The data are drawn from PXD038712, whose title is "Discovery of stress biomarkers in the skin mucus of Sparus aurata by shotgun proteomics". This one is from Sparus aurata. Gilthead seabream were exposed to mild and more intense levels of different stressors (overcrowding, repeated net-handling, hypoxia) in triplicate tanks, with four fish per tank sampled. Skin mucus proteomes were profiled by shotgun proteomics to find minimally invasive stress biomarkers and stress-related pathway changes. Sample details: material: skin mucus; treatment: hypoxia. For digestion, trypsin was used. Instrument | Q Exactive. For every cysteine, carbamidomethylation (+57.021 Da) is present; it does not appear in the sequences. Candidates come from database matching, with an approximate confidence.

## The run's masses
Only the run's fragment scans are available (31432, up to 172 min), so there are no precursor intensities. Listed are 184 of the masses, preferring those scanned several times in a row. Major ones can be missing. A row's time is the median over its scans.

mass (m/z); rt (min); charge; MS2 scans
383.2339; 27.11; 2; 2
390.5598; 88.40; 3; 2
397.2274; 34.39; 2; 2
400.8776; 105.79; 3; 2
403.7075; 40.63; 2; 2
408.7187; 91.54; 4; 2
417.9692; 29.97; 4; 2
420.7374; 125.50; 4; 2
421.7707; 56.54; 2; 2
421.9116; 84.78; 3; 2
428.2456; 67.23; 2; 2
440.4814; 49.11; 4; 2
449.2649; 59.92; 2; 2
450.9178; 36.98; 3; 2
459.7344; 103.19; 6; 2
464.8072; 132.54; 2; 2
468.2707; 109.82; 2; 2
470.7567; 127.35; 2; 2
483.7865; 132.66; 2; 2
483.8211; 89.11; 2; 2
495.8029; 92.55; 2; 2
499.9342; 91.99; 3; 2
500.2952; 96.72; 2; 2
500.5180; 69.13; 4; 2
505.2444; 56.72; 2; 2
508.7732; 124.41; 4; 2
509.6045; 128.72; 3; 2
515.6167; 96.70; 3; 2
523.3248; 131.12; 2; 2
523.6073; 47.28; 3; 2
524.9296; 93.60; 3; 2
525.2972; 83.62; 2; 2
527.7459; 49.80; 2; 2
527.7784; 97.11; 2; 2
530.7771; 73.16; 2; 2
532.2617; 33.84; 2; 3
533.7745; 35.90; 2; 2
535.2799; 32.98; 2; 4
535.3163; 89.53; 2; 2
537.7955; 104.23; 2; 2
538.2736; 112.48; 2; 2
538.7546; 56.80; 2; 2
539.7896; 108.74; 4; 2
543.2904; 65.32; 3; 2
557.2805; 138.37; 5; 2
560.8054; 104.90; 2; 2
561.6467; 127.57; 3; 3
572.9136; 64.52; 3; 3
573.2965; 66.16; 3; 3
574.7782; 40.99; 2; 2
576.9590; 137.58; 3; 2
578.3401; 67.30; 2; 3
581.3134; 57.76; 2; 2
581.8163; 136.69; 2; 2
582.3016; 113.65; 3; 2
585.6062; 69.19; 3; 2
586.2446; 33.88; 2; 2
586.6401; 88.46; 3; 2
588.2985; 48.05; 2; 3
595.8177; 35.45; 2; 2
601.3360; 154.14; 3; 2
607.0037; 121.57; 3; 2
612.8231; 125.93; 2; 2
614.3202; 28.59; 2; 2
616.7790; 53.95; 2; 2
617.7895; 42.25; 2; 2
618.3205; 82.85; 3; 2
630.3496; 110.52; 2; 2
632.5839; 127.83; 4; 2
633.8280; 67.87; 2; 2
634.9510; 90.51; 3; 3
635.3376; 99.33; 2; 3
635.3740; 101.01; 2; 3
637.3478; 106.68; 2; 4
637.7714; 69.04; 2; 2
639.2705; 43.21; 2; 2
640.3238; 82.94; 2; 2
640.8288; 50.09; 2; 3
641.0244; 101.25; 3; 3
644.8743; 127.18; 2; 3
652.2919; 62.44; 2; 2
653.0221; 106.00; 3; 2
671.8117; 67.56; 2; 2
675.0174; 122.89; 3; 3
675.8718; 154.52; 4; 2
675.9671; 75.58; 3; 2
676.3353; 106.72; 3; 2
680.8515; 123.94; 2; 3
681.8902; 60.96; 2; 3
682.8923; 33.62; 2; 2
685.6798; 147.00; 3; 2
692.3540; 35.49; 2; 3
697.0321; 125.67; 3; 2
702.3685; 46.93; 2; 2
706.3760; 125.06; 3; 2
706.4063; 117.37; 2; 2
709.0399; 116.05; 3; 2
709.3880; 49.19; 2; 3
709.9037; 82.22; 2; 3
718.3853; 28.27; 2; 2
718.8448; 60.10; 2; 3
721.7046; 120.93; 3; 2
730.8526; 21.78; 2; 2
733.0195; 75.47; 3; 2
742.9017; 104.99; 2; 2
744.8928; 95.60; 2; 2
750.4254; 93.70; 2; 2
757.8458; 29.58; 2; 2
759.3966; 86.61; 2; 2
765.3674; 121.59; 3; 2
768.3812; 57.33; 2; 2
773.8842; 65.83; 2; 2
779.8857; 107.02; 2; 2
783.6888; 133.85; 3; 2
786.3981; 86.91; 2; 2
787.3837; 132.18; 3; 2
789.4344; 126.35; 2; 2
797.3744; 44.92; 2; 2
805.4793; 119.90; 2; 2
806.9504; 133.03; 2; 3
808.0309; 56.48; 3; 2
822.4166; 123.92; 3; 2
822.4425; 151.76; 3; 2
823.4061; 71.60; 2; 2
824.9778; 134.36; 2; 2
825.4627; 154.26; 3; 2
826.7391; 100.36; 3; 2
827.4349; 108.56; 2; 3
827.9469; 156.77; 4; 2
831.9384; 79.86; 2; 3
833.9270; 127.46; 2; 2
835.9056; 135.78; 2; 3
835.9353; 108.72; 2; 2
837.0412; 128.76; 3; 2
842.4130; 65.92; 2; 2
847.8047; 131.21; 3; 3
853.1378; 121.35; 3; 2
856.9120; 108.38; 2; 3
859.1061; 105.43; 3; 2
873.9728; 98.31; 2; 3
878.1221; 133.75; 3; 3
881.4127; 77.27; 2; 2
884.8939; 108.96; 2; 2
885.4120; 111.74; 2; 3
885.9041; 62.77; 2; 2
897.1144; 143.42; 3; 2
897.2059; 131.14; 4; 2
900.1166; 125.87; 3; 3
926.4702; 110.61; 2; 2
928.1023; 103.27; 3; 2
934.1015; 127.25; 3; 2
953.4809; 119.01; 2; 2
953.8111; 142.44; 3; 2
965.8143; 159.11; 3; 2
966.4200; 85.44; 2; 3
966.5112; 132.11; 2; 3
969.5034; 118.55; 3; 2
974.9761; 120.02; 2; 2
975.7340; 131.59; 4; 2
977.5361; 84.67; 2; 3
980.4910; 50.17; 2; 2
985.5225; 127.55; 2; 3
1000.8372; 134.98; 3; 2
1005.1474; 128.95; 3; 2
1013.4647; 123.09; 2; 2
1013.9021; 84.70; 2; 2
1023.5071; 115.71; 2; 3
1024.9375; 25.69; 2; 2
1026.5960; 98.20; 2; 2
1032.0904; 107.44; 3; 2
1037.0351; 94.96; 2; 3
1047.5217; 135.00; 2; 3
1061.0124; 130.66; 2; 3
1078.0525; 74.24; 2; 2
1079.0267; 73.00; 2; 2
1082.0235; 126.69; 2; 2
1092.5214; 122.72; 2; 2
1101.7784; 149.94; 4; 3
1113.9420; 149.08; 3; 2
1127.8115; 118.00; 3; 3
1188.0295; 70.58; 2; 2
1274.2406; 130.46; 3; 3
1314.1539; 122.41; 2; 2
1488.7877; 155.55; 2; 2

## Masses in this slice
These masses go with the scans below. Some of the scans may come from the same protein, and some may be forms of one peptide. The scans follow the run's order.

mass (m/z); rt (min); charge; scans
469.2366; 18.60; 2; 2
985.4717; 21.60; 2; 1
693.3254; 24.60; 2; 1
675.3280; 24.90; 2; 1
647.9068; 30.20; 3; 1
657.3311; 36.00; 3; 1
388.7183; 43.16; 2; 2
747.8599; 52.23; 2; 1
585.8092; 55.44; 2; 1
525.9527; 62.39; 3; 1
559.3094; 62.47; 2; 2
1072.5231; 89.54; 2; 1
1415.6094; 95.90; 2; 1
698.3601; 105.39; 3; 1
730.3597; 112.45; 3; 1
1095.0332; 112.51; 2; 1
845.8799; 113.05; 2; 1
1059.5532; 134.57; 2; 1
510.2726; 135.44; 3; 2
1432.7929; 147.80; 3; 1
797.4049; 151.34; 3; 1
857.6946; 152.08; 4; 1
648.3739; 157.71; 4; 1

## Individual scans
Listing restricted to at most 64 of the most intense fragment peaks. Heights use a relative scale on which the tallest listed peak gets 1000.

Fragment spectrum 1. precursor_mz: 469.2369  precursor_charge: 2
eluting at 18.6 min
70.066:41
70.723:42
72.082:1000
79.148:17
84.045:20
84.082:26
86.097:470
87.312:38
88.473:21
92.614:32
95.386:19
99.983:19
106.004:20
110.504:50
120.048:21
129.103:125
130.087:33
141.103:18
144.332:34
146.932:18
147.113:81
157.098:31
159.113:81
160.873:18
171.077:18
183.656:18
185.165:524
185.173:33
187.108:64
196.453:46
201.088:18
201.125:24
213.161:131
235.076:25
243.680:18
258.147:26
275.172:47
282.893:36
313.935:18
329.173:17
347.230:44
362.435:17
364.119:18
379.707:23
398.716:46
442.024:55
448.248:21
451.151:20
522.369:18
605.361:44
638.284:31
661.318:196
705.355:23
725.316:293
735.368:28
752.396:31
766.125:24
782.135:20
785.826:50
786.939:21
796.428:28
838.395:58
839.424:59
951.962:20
Assignments: 147.113 = y(1) +K, 275.172 = y(2) +Q, 638.284 = y(5) +SM(ox)E, 725.316 = y(6) +S, 838.395 = y(7) +L, 213.161 = b(2) +VL, 129.103 = y(1)-H2O, 130.087 = y(1)-NH3, 258.147 = y(2)-NH3, 661.318 = y(6)-CH4SO, 185.165 = a(2), 201.125 = int(LS), 235.076 = int(SM(ox)), 364.119 = int(SM(ox)E), 451.151 = int(SSM(ox)E), 72.082 = immonium V, 84.045 = immonium E-H2O, 84.082 = immonium K-NH3, 86.097 = immonium L/I
Match: VLSSM(ox)EQK [99%]
Protein: 14-3-3 domain-containing protein (ywhaz, A0A671TNW1)

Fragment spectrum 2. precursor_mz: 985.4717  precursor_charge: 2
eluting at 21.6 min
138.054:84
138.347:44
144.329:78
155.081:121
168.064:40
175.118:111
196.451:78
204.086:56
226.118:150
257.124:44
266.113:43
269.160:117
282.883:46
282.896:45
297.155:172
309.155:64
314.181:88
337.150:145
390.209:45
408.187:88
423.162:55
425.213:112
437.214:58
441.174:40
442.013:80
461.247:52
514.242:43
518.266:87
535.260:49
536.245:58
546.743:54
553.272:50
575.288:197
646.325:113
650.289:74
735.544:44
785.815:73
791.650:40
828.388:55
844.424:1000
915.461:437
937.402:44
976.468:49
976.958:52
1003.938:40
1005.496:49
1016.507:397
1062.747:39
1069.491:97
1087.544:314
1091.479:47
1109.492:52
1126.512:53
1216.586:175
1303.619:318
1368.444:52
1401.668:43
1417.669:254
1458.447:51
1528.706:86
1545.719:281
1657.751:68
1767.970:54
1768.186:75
Assignments: 175.118 = y(1) +R, 390.209 = y(3) +SQ, 461.247 = y(4) +A, 518.266 = y(5) +G, 575.288 = y(6) +G, 646.325 = y(7) +A, 844.424 = y(9) +PT, 915.461 = y(10) +A, 1016.507 = y(11) +T, 1087.544 = y(12) +A, 1216.586 = y(13) +E, 1303.619 = y(14) +S, 1417.669 = y(15) +N, 1545.719 = y(16) +Q, 155.081 = b(2) +GP, 226.118 = b(3) +A, 297.155 = b(4) +A, 425.213 = b(5) +Q, 553.272 = b(6) +Q, 1126.512 = b(12), 1528.706 = y(16)-NH3, 828.388 = y(17)-H2O 2+, 408.187 = b(5)-NH3, 535.260 = b(6)-H2O, 536.245 = b(6)-NH3, 650.289 = b(7)-NH3, 937.402 = b(10)-NH3, 1109.492 = b(12)-NH3, 269.160 = a(4), 976.468 = parent-H2O 2+, 976.958 = parent-NH3 2+, 257.124 = int(QQ)
Match: GPAAQQNSEATAPTAGGASQR [99%]
Protein: Proline rich coiled-coil 2C (PRRC2C, A0A671UYW5)

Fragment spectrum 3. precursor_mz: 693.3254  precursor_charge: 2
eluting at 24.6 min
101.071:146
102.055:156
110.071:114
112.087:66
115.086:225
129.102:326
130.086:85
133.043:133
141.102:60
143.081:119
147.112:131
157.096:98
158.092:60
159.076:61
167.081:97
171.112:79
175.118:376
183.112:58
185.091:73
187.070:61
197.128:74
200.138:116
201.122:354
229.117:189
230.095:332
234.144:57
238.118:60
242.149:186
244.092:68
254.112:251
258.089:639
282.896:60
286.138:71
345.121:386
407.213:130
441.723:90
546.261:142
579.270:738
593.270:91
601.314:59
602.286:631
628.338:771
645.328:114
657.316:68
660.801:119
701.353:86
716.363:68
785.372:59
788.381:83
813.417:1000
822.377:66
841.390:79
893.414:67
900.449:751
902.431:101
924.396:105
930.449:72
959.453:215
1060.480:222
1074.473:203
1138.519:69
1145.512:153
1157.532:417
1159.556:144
Assignments: 175.118 = y(1) +R, 546.261 = y(4) +NQE, 645.328 = y(5) +V, 716.363 = y(6) +A, 813.417 = y(7) +P, 407.213 = y(7) 2+, 900.449 = y(8) +S, 1060.480 = y(9) +C, 1157.532 = y(10) +P, 579.270 = y(10) 2+, 229.117 = b(2) +VE, 158.092 = y(1)-NH3, 441.723 = y(8)-H2O 2+, 822.377 = b(8)-H2O, 201.122 = a(2), 345.121 = int(PCS), 101.071 = immonium Q, 102.055 = immonium E, 112.087 = immonium R-NH3, 133.043 = immonium C(cam)
Match: VEPCSPAVNQER [99%]
Protein: Mediator of RNA polymerase II transcription subunit 30 (zgc:114119, A0A671VQ57)

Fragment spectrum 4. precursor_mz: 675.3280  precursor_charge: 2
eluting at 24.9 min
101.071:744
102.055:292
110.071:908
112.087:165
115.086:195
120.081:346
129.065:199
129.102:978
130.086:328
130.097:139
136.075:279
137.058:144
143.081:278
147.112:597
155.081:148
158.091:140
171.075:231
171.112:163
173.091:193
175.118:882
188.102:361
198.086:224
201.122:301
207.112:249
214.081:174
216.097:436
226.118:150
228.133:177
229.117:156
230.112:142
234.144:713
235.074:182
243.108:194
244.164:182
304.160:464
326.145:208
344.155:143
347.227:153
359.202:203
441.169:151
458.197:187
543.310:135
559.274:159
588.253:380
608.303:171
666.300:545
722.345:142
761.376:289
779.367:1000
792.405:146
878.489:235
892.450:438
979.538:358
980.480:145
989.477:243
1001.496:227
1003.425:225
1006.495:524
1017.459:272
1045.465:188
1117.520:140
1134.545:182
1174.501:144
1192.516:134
Assignments: 147.112 = y(1) +K, 234.144 = y(2) +S, 347.227 = y(3) +I, 608.303 = y(5) +CT, 722.345 = y(6) +N, 779.367 = y(7) +G, 892.450 = y(8) +L, 1006.495 = y(9) +N, 1134.545 = y(10) +Q, 216.097 = b(2) +NT, 344.155 = b(3) +Q, 458.197 = b(4) +N, 1003.425 = b(9), 129.102 = y(1)-H2O, 130.086 = y(1)-NH3, 1117.520 = y(10)-NH3, 198.086 = b(2)-H2O, 326.145 = b(3)-H2O, 441.169 = b(4)-NH3, 188.102 = a(2), 101.071 = immonium Q
Match: NTQNLGNCTISK [99%]
Protein: Dedicator of cytokinesis 1 (DOCK1, A0A671YNW3)

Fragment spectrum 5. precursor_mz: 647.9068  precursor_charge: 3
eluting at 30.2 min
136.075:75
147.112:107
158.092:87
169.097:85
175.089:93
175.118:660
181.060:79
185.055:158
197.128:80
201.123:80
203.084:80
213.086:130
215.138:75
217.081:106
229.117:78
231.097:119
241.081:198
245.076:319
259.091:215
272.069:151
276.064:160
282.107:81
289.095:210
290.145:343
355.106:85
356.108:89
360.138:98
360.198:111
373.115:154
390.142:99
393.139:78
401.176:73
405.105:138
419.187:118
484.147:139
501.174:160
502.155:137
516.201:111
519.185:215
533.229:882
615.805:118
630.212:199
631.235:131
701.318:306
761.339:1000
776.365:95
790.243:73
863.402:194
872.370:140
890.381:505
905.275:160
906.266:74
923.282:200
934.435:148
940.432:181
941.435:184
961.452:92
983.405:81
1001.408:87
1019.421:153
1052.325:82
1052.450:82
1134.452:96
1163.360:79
Assignments: 175.118 = y(1) +R, 290.145 = y(2) +D, 419.187 = y(3) +E, 533.229 = y(4) +N, 761.339 = y(6) +LD, 890.381 = y(7) +E, 1019.421 = y(8) +E, 1134.452 = y(9) +D, 289.095 = b(2) +QC, 390.142 = b(3) +T, 519.185 = b(4) +E, 923.282 = b(7) +ECD, 1052.325 = b(8) +E, 158.092 = y(1)-NH3, 401.176 = y(3)-H2O, 516.201 = y(4)-NH3, 631.235 = y(5)-NH3, 872.370 = y(7)-H2O, 1001.408 = y(8)-H2O, 272.069 = b(2)-NH3, 373.115 = b(3)-NH3, 501.174 = b(4)-H2O, 502.155 = b(4)-NH3, 630.212 = b(5)-H2O, 790.243 = b(6)-H2O, 905.275 = b(7)-H2O, 1163.360 = b(9)-H2O, 201.123 = int(LD-CO), 213.086 = int(TE-H2O), 217.081 = int(DE-CO), 229.117 = int(LD), 231.097 = int(TE), 241.081 = int(EE-H2O), 245.076 = int(DE), 259.091 = int(EE), 276.064 = int(CD), 360.138 = int(TEE), 405.105 = int(ECD)
Match: QCTEECDEELDNEDR [99%]
Protein: 14-3-3 domain-containing protein (ywhaz, A0A671TNW1)

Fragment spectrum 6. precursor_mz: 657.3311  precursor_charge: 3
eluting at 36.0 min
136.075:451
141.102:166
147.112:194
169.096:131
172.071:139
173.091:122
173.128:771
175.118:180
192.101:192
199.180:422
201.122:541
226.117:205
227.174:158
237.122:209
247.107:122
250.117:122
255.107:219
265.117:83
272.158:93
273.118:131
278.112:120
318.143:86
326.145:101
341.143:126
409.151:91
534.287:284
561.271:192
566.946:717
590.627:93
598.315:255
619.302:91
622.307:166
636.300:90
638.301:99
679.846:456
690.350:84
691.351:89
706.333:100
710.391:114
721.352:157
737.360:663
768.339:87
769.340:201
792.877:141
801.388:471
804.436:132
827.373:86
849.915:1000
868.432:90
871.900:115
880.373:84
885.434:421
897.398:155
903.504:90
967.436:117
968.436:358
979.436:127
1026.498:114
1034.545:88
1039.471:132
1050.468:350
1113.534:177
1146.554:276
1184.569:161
Assignments: 175.118 = y(1) +R, 710.391 = y(8), 534.287 = y(12) 2+, 598.315 = y(13) 2+ +Q, 679.846 = y(14) 2+ +Y, 737.360 = y(15) 2+ +D, 801.388 = y(16) 2+ +Q, 566.946 = y(17) 3+ +P, 885.434 = y(18) 2+ +A, 590.627 = y(18) 3+, 201.122 = b(2) +SI, 272.158 = b(3) +A, 849.915 = b(18) 2+, 792.877 = y(16)-NH3 2+, 173.128 = a(2), 141.102 = int(AP-CO), 169.096 = int(AP), 172.071 = int(GGG), 226.117 = int(PQ), 341.143 = int(PQD), 136.075 = immonium Y
Match: SIAPQDYQGGSRPVGGGAPR [99%]
Protein: Proline rich coiled-coil 2C (PRRC2C, A0A671UYW5)

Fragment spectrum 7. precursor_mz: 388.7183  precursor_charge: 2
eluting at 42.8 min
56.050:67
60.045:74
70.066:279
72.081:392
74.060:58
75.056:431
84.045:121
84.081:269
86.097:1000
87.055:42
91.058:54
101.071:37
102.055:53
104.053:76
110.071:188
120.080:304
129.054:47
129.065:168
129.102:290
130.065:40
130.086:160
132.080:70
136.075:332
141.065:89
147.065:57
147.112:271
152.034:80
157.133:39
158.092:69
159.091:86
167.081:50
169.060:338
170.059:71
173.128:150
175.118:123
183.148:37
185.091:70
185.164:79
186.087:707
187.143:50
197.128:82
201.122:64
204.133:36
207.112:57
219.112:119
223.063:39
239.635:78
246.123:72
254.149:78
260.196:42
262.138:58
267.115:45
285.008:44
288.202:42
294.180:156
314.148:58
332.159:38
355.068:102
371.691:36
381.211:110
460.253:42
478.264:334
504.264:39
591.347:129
Assignments: 147.112 = y(1) +K, 294.180 = y(2) +F, 381.211 = y(3) +S, 478.264 = y(4) +P, 239.635 = y(4) 2+, 591.347 = y(5) +L, 186.087 = b(2) +GQ, 129.102 = y(1)-H2O, 130.086 = y(1)-NH3, 460.253 = y(4)-H2O, 169.060 = b(2)-NH3, 158.092 = a(2), 167.081 = int(PS-H2O), 185.091 = int(PS), 314.148 = int(PSF-H2O), 332.159 = int(PSF), 60.045 = immonium S, 70.066 = immonium P, 84.045 = immonium Q-NH3, 84.081 = immonium K-NH3, 86.097 = immonium L/I, 101.071 = immonium Q, 120.080 = immonium F
Match: GQLPSFK [95%]
Protein: Glutathione S-transferase rho (LOC115578778, A0A671U4W1)

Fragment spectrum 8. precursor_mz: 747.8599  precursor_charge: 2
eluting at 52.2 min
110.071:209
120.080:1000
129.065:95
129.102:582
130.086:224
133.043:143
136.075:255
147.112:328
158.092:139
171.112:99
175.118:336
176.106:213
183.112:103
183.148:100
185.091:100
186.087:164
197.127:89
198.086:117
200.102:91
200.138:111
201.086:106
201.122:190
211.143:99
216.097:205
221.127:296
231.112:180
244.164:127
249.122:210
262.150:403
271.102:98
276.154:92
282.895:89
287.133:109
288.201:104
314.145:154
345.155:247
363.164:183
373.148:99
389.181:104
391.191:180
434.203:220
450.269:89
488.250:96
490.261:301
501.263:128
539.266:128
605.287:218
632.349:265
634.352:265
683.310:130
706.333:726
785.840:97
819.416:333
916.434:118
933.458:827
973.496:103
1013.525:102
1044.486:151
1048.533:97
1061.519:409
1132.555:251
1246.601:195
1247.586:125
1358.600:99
Assignments: 175.118 = y(1) +R, 262.150 = y(2) +S, 391.191 = y(3) +E, 490.261 = y(4) +V, 605.287 = y(5) +D, 706.333 = y(6) +T, 819.416 = y(7) +L, 933.458 = y(8) +N, 1061.519 = y(9) +Q, 1132.555 = y(10) +A, 1246.601 = y(11) +N, 249.122 = b(2) +FT, 363.164 = b(3) +N, 434.203 = b(4) +A, 158.092 = y(1)-NH3, 916.434 = y(8)-NH3, 1044.486 = y(9)-NH3, 231.112 = b(2)-H2O, 345.155 = b(3)-H2O, 221.127 = a(2), 186.087 = int(NA), 198.086 = int(TN-H2O), 200.102 = int(AQ), 216.097 = int(TN), 287.133 = int(TNA), 314.145 = int(NAQ), 120.080 = immonium F
Match: FTNAQNLTDVESR [99%]
Protein: KIF-binding protein (KIFBP, A0A671Y591)

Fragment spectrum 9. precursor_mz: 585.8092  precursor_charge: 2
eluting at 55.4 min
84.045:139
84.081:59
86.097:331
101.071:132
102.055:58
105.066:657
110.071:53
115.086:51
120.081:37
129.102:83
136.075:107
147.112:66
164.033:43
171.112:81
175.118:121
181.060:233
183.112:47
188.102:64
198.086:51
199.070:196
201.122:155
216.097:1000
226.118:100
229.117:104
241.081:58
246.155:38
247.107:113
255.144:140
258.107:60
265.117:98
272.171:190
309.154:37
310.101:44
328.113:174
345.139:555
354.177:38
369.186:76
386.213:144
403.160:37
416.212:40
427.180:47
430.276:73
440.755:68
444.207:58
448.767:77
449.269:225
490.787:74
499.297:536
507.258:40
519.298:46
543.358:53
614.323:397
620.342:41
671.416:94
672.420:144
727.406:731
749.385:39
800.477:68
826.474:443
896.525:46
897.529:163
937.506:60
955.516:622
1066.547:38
Assignments: 175.118 = y(1) +R, 272.171 = y(2) +P, 386.213 = y(3) +N, 499.297 = y(4) +I, 614.323 = y(5) +D, 727.406 = y(6) +L, 826.474 = y(7) +V, 955.516 = y(8) +E, 216.097 = b(2) +SQ, 345.139 = b(3) +E, 444.207 = b(4) +V, 255.144 = y(2)-NH3, 369.186 = y(3)-NH3, 937.506 = y(8)-H2O, 1066.547 = y(9)-NH3, 198.086 = b(2)-H2O, 199.070 = b(2)-NH3, 328.113 = b(3)-NH3, 427.180 = b(4)-NH3, 188.102 = a(2), 416.212 = a(4), 201.122 = int(EV-CO), 229.117 = int(EV), 258.107 = int(QE), 84.045 = immonium E-H2O, 86.097 = immonium L/I, 101.071 = immonium Q, 102.055 = immonium E
Match: SQEVLDINPR [99%]
Protein: Glutathione S-transferase rho (LOC115578778, A0A671U4W1)

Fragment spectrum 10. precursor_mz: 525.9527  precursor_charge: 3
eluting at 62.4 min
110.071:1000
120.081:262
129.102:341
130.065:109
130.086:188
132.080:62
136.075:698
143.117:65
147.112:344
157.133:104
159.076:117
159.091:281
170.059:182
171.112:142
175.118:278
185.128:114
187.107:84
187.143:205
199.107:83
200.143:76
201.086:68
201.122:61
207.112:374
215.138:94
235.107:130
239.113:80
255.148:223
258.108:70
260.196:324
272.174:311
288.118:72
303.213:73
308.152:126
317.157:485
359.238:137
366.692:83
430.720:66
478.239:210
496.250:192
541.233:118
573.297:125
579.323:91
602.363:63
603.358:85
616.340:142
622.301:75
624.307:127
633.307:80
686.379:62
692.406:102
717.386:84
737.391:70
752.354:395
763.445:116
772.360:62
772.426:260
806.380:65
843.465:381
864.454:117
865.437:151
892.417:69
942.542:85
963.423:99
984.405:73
Assignments: 175.118 = y(1) +R, 359.238 = y(3) +AL, 616.340 = y(6) +AAD, 772.426 = y(8) +GV, 843.465 = y(9) +A, 239.113 = b(2) +HT, 496.250 = b(5) +ASV, 633.307 = b(6) +H, 317.157 = b(6) 2+, 366.692 = b(7) 2+ +V, 430.720 = b(9) 2+ +AG, 478.239 = b(5)-H2O, 308.152 = b(6)-H2O 2+, 258.108 = int(AAD), 110.071 = immonium H
Match: HTASVHVAGVAADALR isolated at M+1 [99%]
Protein: Maestro heat-like repeat family member 1 (mroh1, A0A671WT89)

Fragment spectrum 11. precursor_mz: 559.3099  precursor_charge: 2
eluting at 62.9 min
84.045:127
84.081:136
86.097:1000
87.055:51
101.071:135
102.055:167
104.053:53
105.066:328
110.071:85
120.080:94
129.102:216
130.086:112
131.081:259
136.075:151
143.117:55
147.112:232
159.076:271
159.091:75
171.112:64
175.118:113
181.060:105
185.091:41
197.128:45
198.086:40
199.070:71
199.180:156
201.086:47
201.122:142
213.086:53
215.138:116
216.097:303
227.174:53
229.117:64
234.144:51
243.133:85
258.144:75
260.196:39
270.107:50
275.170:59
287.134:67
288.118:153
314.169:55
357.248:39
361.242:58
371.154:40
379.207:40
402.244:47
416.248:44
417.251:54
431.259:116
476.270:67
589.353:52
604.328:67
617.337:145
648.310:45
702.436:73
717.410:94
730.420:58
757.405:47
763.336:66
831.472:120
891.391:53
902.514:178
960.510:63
Assignments: 147.112 = y(1) +K, 234.144 = y(2) +S, 604.328 = y(6), 717.410 = y(7) +L, 159.076 = b(2) +TG, 288.118 = b(3) +E, 129.102 = y(1)-H2O, 130.086 = y(1)-NH3, 258.144 = y(5)-H2O 2+, 270.107 = b(3)-H2O, 131.081 = a(2), 314.169 = int(LAE), 84.045 = immonium E-H2O, 84.081 = immonium K-NH3, 86.097 = immonium L/I, 102.055 = immonium E
Match: TGEILAEVASK [95%]
Protein: Pre-mRNA-processing factor 6 (PRPF6, A0A671WGW6)
Probably mixed in: SQAELIDTIK (2+), giving 216.097 = b(2), 260.196 = y(2), 287.134 = b(3), 361.242 = y(3), 476.270 = y(4), 589.353 = y(5), 702.436 = y(6), 902.514 = y(8)

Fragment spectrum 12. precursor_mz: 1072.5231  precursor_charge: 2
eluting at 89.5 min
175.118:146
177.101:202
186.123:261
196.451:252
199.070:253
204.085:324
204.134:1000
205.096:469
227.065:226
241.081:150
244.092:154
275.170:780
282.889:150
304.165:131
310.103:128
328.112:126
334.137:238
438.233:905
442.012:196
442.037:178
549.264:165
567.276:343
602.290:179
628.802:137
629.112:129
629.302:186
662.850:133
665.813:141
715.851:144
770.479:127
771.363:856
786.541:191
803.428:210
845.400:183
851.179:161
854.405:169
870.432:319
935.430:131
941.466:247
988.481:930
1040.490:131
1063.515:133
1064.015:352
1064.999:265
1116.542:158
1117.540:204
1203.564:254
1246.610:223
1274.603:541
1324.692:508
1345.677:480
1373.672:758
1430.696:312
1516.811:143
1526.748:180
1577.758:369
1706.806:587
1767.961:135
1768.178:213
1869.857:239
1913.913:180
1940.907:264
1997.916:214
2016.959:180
Assignments: 204.134 = y(2) +GK, 275.170 = y(3) +A, 438.233 = y(4) +Y, 567.276 = y(5) +E, 771.363 = y(7) +GF, 870.432 = y(8) +V, 941.466 = y(9) +A, 1526.748 = y(14), 205.096 = b(2) +FG, 304.165 = b(3) +V, 988.481 = b(9), 1116.542 = b(10) +Q, 1203.564 = b(11) +S, 602.290 = b(11) 2+, 1274.603 = b(12) +A, 1373.672 = b(13) +V, 1430.696 = b(14) +G, 715.851 = b(14) 2+, 1577.758 = b(15) +F, 1706.806 = b(16) +E, 1869.857 = b(17) +Y, 935.430 = b(17) 2+, 1940.907 = b(18) +A, 1997.916 = b(19) +G, 186.123 = y(2)-H2O, 549.264 = y(5)-H2O, 628.802 = b(12)-H2O 2+, 845.400 = b(16)-NH3 2+, 177.101 = a(2), 1246.610 = a(12), 1345.677 = a(13), 1063.515 = parent-H2O 2+, 1064.015 = parent-NH3 2+, 244.092 = int(DQ), 334.137 = int(GFE), 629.302 = b(12)-H2O 2+ isotope, 1117.540 = b(10) isotope
Match: FGVQADRVDQSAVGFEYAGK [99%]
Protein: Cortactin (CTTN, A0A671XRS5)

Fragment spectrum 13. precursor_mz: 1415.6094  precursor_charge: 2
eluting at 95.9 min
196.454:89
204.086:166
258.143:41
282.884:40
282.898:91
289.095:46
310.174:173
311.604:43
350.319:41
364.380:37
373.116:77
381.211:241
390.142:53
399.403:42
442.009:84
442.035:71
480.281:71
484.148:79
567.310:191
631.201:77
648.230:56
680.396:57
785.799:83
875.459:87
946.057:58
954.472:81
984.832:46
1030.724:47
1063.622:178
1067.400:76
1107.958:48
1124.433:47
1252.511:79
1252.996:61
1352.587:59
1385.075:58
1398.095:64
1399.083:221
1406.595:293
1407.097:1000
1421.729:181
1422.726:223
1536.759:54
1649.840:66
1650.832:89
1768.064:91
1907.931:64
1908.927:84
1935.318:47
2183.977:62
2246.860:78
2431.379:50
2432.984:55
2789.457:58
Compared with scan 5, this peptide measures about 888.51 Da heavier. Shared peaks include scan 5's b(2) and b(3). Shifted by that mass: that scan's y(1) to 1063.622 (y(9) here), y(4) to 1421.729 (y(12) here), y(6) to 1649.840 (y(14) here), y(8) to 1907.931 (y(16) here).
Assignments: 310.174 = y(2) +YK, 381.211 = y(3) +A, 480.281 = y(4) +V, 567.310 = y(5) +S, 680.396 = y(6) +L, 1063.622 = y(9) +RNL, 1421.729 = y(12) +NED, 1536.759 = y(13) +D, 1649.840 = y(14) +L, 1907.931 = y(16) +EE, 954.472 = y(16) 2+, 289.095 = b(2) +QC, 390.142 = b(3) +T, 648.230 = b(5) +EE, 373.116 = b(3)-NH3, 631.201 = b(5)-NH3, 1067.400 = b(17)-NH3 2+, 2246.860 = b(18)-NH3, 2432.984 = b(20)-NH3, 1252.511 = b(21)-NH3 2+, 1406.595 = parent-H2O 2+, 1407.097 = parent-NH3 2+, 258.143 = int(SVA), 1422.726 = y(12) isotope, 1650.832 = y(14) isotope, 1908.927 = y(16) isotope
Match: QCTEECDEELDNEDRNLLSVAYK [99%]
Protein: 14-3-3 domain-containing protein (ywhaz, A0A671TNW1)

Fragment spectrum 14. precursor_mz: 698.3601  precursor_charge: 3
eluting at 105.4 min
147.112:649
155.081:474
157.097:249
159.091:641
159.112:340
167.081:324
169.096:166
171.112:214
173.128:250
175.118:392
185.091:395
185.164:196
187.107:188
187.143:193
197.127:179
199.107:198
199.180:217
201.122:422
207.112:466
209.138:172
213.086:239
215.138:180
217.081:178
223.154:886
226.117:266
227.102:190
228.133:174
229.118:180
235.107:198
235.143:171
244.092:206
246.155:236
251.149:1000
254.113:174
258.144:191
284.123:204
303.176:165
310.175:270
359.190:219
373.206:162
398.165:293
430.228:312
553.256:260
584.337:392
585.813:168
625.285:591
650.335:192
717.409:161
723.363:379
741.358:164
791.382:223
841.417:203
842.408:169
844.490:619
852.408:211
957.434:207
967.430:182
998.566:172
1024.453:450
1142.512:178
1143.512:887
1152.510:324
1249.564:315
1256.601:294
Assignments: 147.112 = y(1) +K, 310.175 = y(2) +Y, 553.256 = y(4) +NE, 723.363 = y(6) +GI, 852.408 = y(7) +E, 967.430 = y(8) +D, 1024.453 = y(9) +G, 1152.510 = y(11) +GA, 1249.564 = y(12) +P, 625.285 = y(12) 2+, 584.337 = b(5), 844.490 = b(7) +IF, 998.566 = b(9) +PG, 226.117 = int(PGA), 244.092 = int(AGD), 398.165 = int(PGAGD)
Match: KLENVIFPGAGDEGINEYK [90%]
Protein: Dedicator of cytokinesis 1 (DOCK1, A0A671YNW3)

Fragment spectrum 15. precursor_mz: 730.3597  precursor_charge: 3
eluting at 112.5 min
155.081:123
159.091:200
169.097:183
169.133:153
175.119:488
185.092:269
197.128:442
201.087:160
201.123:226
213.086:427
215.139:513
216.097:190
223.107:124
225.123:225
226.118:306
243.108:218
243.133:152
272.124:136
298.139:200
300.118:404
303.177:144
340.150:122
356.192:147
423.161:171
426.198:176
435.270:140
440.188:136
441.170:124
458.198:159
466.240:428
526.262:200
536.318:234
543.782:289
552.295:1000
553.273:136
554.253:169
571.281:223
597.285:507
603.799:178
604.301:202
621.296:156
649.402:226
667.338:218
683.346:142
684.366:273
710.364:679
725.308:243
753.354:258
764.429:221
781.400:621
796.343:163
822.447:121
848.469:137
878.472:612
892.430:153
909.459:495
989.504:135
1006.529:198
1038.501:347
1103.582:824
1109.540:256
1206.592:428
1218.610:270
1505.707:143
Assignments: 175.119 = y(1) +R, 303.177 = y(2) +Q, 466.240 = y(3) +Y, 597.285 = y(4) +M, 710.364 = y(5) +L, 781.400 = y(6) +A, 909.459 = y(7) +Q, 1038.501 = y(8) +E, 1109.540 = y(9) +A, 1206.592 = y(10) +P, 603.799 = y(10) 2+, 1505.707 = y(13) +PDS, 753.354 = y(13) 2+, 216.097 = b(2) +SQ, 458.198 = b(5) +GNA, 571.281 = b(6) +L, 684.366 = b(7) +I, 892.430 = y(7)-NH3, 440.188 = b(5)-H2O, 441.170 = b(5)-NH3, 553.273 = b(6)-H2O, 554.253 = b(6)-NH3, 667.338 = b(7)-NH3, 243.108 = int(GNA), 298.139 = int(PAE), 300.118 = int(PDS), 356.192 = int(GNAL), 426.198 = int(PAEQ), 604.301 = y(10) 2+ isotope
Match: SQGNALIPDSPAEQALMYQR [99%]
Protein: a variant or close relative of Glutathione S-transferase rho (LOC115578778, A0A671U4W1)

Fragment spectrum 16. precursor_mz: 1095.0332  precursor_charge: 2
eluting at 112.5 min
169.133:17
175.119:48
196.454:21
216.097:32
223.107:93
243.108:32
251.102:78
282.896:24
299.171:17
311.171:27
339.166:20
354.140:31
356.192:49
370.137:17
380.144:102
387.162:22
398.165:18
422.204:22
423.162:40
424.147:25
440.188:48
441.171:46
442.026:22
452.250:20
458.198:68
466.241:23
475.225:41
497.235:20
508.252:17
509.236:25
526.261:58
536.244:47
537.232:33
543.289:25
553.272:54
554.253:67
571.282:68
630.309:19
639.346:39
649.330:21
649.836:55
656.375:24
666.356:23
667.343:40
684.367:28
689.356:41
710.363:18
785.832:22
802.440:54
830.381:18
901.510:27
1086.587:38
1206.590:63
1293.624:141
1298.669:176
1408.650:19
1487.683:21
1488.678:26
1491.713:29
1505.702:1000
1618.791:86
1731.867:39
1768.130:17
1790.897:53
Same neutral mass as scan 15, in a different charge state and at about the same time. Recurring here: scan 15's b(5), b(6), b(7), y(1), y(3), y(5), y(10) and y(13).
Assignments: 175.119 = y(1) +R, 466.241 = y(3) +YQ, 710.363 = y(5) +LM, 1206.590 = y(10), 1293.624 = y(11) +S, 1505.702 = y(13) +PD, 1618.791 = y(14) +I, 1731.867 = y(15) +L, 216.097 = b(2) +SQ, 387.162 = b(4) +GN, 458.198 = b(5) +A, 571.282 = b(6) +L, 684.367 = b(7) +I, 1487.683 = y(13)-H2O, 1488.678 = y(13)-NH3, 370.137 = b(4)-NH3, 440.188 = b(5)-H2O, 441.171 = b(5)-NH3, 553.272 = b(6)-H2O, 554.253 = b(6)-NH3, 666.356 = b(7)-H2O, 667.343 = b(7)-NH3, 543.289 = a(6), 656.375 = a(7), 243.108 = int(GNA), 299.171 = int(NAL), 356.192 = int(GNAL), 497.235 = int(PAEQA)
Match: SQGNALIPDSPAEQALMYQR [99%]
Protein: a variant or close relative of Glutathione S-transferase rho (LOC115578778, A0A671U4W1)

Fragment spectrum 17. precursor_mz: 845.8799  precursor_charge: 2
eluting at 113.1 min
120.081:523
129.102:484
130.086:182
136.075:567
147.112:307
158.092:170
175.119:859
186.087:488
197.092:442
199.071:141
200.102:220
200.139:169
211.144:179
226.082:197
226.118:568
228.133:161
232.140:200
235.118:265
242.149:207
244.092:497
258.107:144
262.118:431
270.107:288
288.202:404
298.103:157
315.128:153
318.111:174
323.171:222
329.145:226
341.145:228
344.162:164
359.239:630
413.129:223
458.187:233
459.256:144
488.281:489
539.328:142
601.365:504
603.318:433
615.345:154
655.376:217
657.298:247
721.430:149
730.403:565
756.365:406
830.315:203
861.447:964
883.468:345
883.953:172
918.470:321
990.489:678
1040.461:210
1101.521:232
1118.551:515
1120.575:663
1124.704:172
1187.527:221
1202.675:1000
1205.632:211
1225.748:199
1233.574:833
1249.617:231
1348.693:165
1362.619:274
Assignments: 175.119 = y(1) +R, 288.202 = y(2) +L, 359.239 = y(3) +A, 488.281 = y(4) +E, 601.365 = y(5) +L, 730.403 = y(6) +E, 861.447 = y(7) +M, 990.489 = y(8) +E, 1118.551 = y(9) +Q, 1233.574 = y(10) +D, 1362.619 = y(11) +E, 329.145 = b(3) +(ac)-TAN, 458.187 = b(4) +E, 830.315 = b(7) +DQE, 158.092 = y(1)-NH3, 1101.521 = y(9)-NH3, 197.092 = b(2)-H2O, 315.128 = int(ANE)
Match: (ac)-TANEDQEMELEALR [99%]
Protein: RWD domain containing 4 (RWDD4, A0A671URN1)

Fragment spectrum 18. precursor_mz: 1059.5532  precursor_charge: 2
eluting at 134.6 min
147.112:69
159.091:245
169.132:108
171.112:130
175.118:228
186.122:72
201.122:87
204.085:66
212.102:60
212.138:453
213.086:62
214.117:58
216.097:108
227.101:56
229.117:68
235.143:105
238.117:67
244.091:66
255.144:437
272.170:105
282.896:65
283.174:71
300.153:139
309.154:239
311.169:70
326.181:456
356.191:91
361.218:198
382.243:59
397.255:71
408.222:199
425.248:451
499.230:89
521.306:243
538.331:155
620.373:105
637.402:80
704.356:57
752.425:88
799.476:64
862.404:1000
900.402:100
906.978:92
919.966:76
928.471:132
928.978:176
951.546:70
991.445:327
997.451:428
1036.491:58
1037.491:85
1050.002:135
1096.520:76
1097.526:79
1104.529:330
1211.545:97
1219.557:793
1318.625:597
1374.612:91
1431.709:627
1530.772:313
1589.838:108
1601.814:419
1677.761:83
Assignments: no ion series assigned
Match: unassigned

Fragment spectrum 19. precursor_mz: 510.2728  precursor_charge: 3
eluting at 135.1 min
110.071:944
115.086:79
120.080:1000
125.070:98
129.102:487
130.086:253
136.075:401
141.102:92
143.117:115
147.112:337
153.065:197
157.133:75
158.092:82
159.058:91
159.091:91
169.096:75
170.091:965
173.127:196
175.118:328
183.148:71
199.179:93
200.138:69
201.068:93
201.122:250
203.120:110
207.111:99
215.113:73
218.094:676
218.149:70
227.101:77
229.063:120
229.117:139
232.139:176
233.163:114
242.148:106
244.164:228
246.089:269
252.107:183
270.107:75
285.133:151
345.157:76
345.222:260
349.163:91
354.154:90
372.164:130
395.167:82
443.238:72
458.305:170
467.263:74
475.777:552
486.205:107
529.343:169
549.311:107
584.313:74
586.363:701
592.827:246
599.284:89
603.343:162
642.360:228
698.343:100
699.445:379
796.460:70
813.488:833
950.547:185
Assignments: 175.118 = y(1) +R, 232.139 = y(2) +G, 345.222 = y(3) +L, 458.305 = y(4) +L, 529.343 = y(5) +A, 586.363 = y(6) +G, 699.445 = y(7) +L, 813.488 = y(8) +N, 950.547 = y(9) +H, 475.777 = y(9) 2+, 549.311 = y(10) 2+ +F, 592.827 = y(11) 2+ +S, 642.360 = y(12) 2+ +V, 246.089 = b(2) +NM, 345.157 = b(3) +V, 158.092 = y(1)-NH3, 215.113 = y(2)-NH3, 796.460 = y(8)-NH3, 467.263 = y(9)-NH3 2+, 584.313 = y(11)-NH3 2+, 229.063 = b(2)-NH3, 218.094 = a(2), 242.148 = int(LGA), 252.107 = int(HN), 285.133 = int(FH), 354.154 = int(SFH-H2O), 372.164 = int(SFH), 486.205 = int(SFHN), 110.071 = immonium H, 120.080 = immonium F
Match: NMVSFHNLGALLGR [99%]
Protein: Maestro heat-like repeat family member 1 (mroh1, A0A671WT89)

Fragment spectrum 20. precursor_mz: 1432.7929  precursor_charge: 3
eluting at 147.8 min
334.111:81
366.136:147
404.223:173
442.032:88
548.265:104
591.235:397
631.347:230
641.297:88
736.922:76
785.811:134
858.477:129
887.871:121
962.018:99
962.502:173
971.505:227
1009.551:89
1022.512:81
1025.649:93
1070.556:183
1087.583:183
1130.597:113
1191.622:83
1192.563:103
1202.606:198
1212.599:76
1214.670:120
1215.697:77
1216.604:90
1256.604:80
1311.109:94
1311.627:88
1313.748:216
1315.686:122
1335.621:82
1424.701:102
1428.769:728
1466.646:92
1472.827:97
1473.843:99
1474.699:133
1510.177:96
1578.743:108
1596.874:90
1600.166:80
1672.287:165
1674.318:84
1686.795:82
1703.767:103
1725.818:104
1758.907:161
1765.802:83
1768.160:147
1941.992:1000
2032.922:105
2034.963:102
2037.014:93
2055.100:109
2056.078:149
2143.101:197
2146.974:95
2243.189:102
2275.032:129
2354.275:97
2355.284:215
Assignments: 404.223 = y(3) +TQR, 631.347 = y(5) +NL, 858.477 = y(7) +QV, 1087.583 = y(9) +QT, 1202.606 = y(10) +D, 1315.686 = y(11) +L, 1941.992 = y(17), 971.505 = y(17) 2+, 2055.100 = y(18) +L, 2354.275 = y(21) +LVS, 1214.670 = b(11), 1313.748 = b(12) +V, 1428.769 = b(13) +D, 1596.874 = b(15) +PA, 1070.556 = y(9)-NH3, 962.018 = b(19)-H2O 2+, 962.502 = b(19)-NH3 2+, 2355.284 = y(21) isotope
Match: LVYRPNLTGTVVDPASGLSLVSLPSPTMLLDQTQVNLTQR isolated at M+2 [90%]
Protein: Interferon regulatory factor 3 (irf3, A0A671YGR0)

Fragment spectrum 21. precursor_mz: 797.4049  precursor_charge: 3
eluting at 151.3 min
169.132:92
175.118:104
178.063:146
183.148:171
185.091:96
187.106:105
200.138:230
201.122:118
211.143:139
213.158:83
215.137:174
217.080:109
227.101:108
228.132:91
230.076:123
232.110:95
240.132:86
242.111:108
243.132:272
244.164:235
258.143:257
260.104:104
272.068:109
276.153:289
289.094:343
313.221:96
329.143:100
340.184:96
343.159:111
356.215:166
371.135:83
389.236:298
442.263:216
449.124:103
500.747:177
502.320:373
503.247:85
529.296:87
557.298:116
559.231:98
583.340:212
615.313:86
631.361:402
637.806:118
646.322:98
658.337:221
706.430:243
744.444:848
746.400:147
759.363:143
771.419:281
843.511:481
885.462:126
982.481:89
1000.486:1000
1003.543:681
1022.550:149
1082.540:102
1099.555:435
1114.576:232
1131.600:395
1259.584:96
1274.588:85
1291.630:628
Assignments: 276.153 = y(2) +EK, 389.236 = y(3) +L, 502.320 = y(4) +L, 631.361 = y(5) +E, 744.444 = y(6) +L, 843.511 = y(7) +V, 1003.543 = y(8) +C, 1131.600 = y(9) +Q, 1291.630 = y(10) +C, 646.322 = y(10) 2+, 200.138 = b(2) +AK, 313.221 = b(3) +I, 442.263 = b(4) +E, 529.296 = b(5) +S, 658.337 = b(6) +E, 771.419 = b(7) +L, 885.462 = b(8) +N, 1000.486 = b(9) +D, 500.747 = b(9) 2+, 1099.555 = b(10) +V, 1259.584 = b(11) +C, 258.143 = y(2)-H2O, 1114.576 = y(9)-NH3, 557.298 = y(9)-H2O 2+, 637.806 = y(10)-NH3 2+, 982.481 = b(9)-H2O, 213.158 = int(VL), 215.137 = int(IE-CO), 217.080 = int(ES), 228.132 = int(LN), 230.076 = int(ND), 232.110 = int(VC-CO), 243.132 = int(IE), 260.104 = int(VC), 289.094 = int(CQ), 329.143 = int(NDV), 343.159 = int(LND), 356.215 = int(LEL), 449.124 = int(CQC)
Match: AKIESELNDVCQCVLELLEK [99%]
Protein: 14-3-3 domain-containing protein (ywhaz, A0A671TNW1)

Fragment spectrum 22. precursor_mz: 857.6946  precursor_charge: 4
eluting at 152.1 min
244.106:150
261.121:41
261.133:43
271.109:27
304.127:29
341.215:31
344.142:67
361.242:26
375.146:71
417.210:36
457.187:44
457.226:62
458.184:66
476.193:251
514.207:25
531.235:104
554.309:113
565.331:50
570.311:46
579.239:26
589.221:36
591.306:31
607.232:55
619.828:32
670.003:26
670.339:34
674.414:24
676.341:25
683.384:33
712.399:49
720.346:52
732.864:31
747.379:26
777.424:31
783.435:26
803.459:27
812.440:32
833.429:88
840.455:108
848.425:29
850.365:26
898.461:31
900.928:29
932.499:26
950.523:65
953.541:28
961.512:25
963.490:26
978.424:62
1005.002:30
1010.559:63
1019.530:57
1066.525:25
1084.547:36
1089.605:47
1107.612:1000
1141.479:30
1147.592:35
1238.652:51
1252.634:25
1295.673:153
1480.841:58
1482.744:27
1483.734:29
Assignments: 591.306 = y(5), 720.346 = y(6) +E, 833.429 = y(7) +L, 932.499 = y(8) +V, 1019.530 = y(9) +S, 1147.592 = y(10) +Q, 812.440 = b(15) 2+, 898.461 = b(17) 2+ +GD, 1084.547 = b(21) 2+, 1005.002 = b(19)-NH3 2+
Match: VPAHISILHVEQEVAGDETAALQSVLESDTLR [90%]
Protein: ATP-binding cassette sub-family F member 3 (ABCF3, A0A671TF75)

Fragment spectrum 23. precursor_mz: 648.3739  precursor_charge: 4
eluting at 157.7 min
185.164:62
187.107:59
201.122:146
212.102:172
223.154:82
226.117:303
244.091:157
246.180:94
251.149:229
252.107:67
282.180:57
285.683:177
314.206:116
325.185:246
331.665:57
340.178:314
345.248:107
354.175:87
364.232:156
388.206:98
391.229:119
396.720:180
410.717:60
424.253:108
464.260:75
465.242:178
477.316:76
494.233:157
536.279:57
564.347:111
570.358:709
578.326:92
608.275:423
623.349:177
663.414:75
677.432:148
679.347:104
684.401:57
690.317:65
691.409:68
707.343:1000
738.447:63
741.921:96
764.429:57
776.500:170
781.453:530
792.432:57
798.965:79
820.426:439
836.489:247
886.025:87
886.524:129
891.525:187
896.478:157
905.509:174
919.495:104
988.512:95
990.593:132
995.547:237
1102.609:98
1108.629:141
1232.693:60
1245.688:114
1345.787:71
Assignments: 246.180 = y(2) +VK, 345.248 = y(3) +V, 570.358 = y(5) +PQ, 285.683 = y(5) 2+, 684.401 = y(6) +N, 781.453 = y(7) +P, 391.229 = y(7) 2+, 896.478 = y(8) +D, 995.547 = y(9) +V, 1108.629 = y(10) +L, 1245.688 = y(11) +H, 623.349 = y(11) 2+, 836.489 = y(15) 2+, 886.025 = y(16) 2+ +V, 244.091 = b(2) +DQ, 494.233 = b(4) +IH, 608.275 = b(5) +N, 707.343 = b(6) +V, 354.175 = b(6) 2+, 820.426 = b(7) +L, 410.717 = b(7) 2+, 919.495 = b(8) +V, 1232.693 = b(11) +SLL, 1345.787 = b(12) +L, 741.921 = b(13) 2+ +H, 905.509 = b(16) 2+ +LVD, 764.429 = y(7)-NH3, 690.317 = b(6)-NH3, 988.512 = b(9)-H2O, 679.347 = a(6), 792.432 = a(7), 187.107 = int(VS), 201.122 = int(SL), 212.102 = int(PN), 223.154 = int(IH-CO), 226.117 = int(PQ), 251.149 = int(IH), 252.107 = int(HN), 314.206 = int(SLL), 325.185 = int(PQV), 364.232 = int(LLH), 424.253 = int(PQVV), 464.260 = int(IHNV), 465.242 = int(HLVD), 477.316 = int(LLLH), 536.279 = int(PNPQV), 886.524 = y(16) 2+ isotope
Match: DQIHNVLVSLLLHLVDPNPQVVK [99%]
Protein: Maestro heat-like repeat family member 1 (mroh1, A0A671WT89)

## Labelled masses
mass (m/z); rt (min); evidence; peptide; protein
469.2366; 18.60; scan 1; VLSSM(ox)EQK; ywhaz
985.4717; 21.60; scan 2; GPAAQQNSEATAPTAGGASQR; PRRC2C
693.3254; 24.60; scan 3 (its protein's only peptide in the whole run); VEPCSPAVNQER; Mediator of RNA polymerase II transcription subunit 30 (A0A671VQ57) (rests on one peptide)
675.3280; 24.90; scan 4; NTQNLGNCTISK; DOCK1
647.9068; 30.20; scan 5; QCTEECDEELDNEDR; ywhaz
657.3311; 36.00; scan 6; SIAPQDYQGGSRPVGGGAPR; PRRC2C
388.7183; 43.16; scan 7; GQLPSFK; Glutathione S-transferase rho (A0A671U4W1)
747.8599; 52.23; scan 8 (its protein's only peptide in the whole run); FTNAQNLTDVESR; KIFBP (rests on one peptide)
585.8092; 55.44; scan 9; SQEVLDINPR; Glutathione S-transferase rho (A0A671U4W1)
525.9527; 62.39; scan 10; HTASVHVAGVAADALR isolated at M+1; mroh1
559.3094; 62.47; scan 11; TGEILAEVASK; PRPF6
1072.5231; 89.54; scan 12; FGVQADRVDQSAVGFEYAGK; CTTN
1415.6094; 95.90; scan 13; QCTEECDEELDNEDRNLLSVAYK; ywhaz
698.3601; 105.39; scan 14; KLENVIFPGAGDEGINEYK; DOCK1
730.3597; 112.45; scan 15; SQGNALIPDSPAEQALMYQR; a variant or close relative of Glutathione S-transferase rho (A0A671U4W1)
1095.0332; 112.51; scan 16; SQGNALIPDSPAEQALMYQR; a variant or close relative of Glutathione S-transferase rho (A0A671U4W1)
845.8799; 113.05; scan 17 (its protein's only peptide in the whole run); (ac)-TANEDQEMELEALR; RWDD4 (rests on one peptide)
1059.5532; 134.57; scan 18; unknown; -
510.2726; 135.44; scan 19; NMVSFHNLGALLGR; mroh1
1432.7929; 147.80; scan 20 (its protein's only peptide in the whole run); LVYRPNLTGTVVDPASGLSLVSLPSPTMLLDQTQVNLTQR isolated at M+2; irf3 (rests on one peptide)
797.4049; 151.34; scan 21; AKIESELNDVCQCVLELLEK; ywhaz
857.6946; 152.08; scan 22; VPAHISILHVEQEVAGDETAALQSVLESDTLR; ABCF3
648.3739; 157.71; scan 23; DQIHNVLVSLLLHLVDPNPQVVK; mroh1

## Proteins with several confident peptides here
- Scans 1, 5, 13 and 21: 4 peptides of 14-3-3 domain-containing protein (ywhaz, A0A671TNW1). These scans cover residues 29-51, 63-70 and 85-104 of its 247 residues.
- Scans 2 and 6: 2 peptides of Proline rich coiled-coil 2C (PRRC2C, A0A671UYW5). These scans cover residues 431-450 and 1687-1707 of its 2856 residues.
- Scans 4 and 14: 2 peptides of Dedicator of cytokinesis 1 (DOCK1, A0A671YNW3). These scans cover residues 471-489 and 598-609 of its 1881 residues.
- Scans 7, 9, 15 and 16: 3 peptides of Glutathione S-transferase rho (LOC115578778, A0A671U4W1) or of its close relatives.
- Scans 10, 19 and 23: 3 peptides of Maestro heat-like repeat family member 1 (mroh1, A0A671WT89). These scans cover residues 967-980, 1256-1271 and 1488-1510 of its 1636 residues.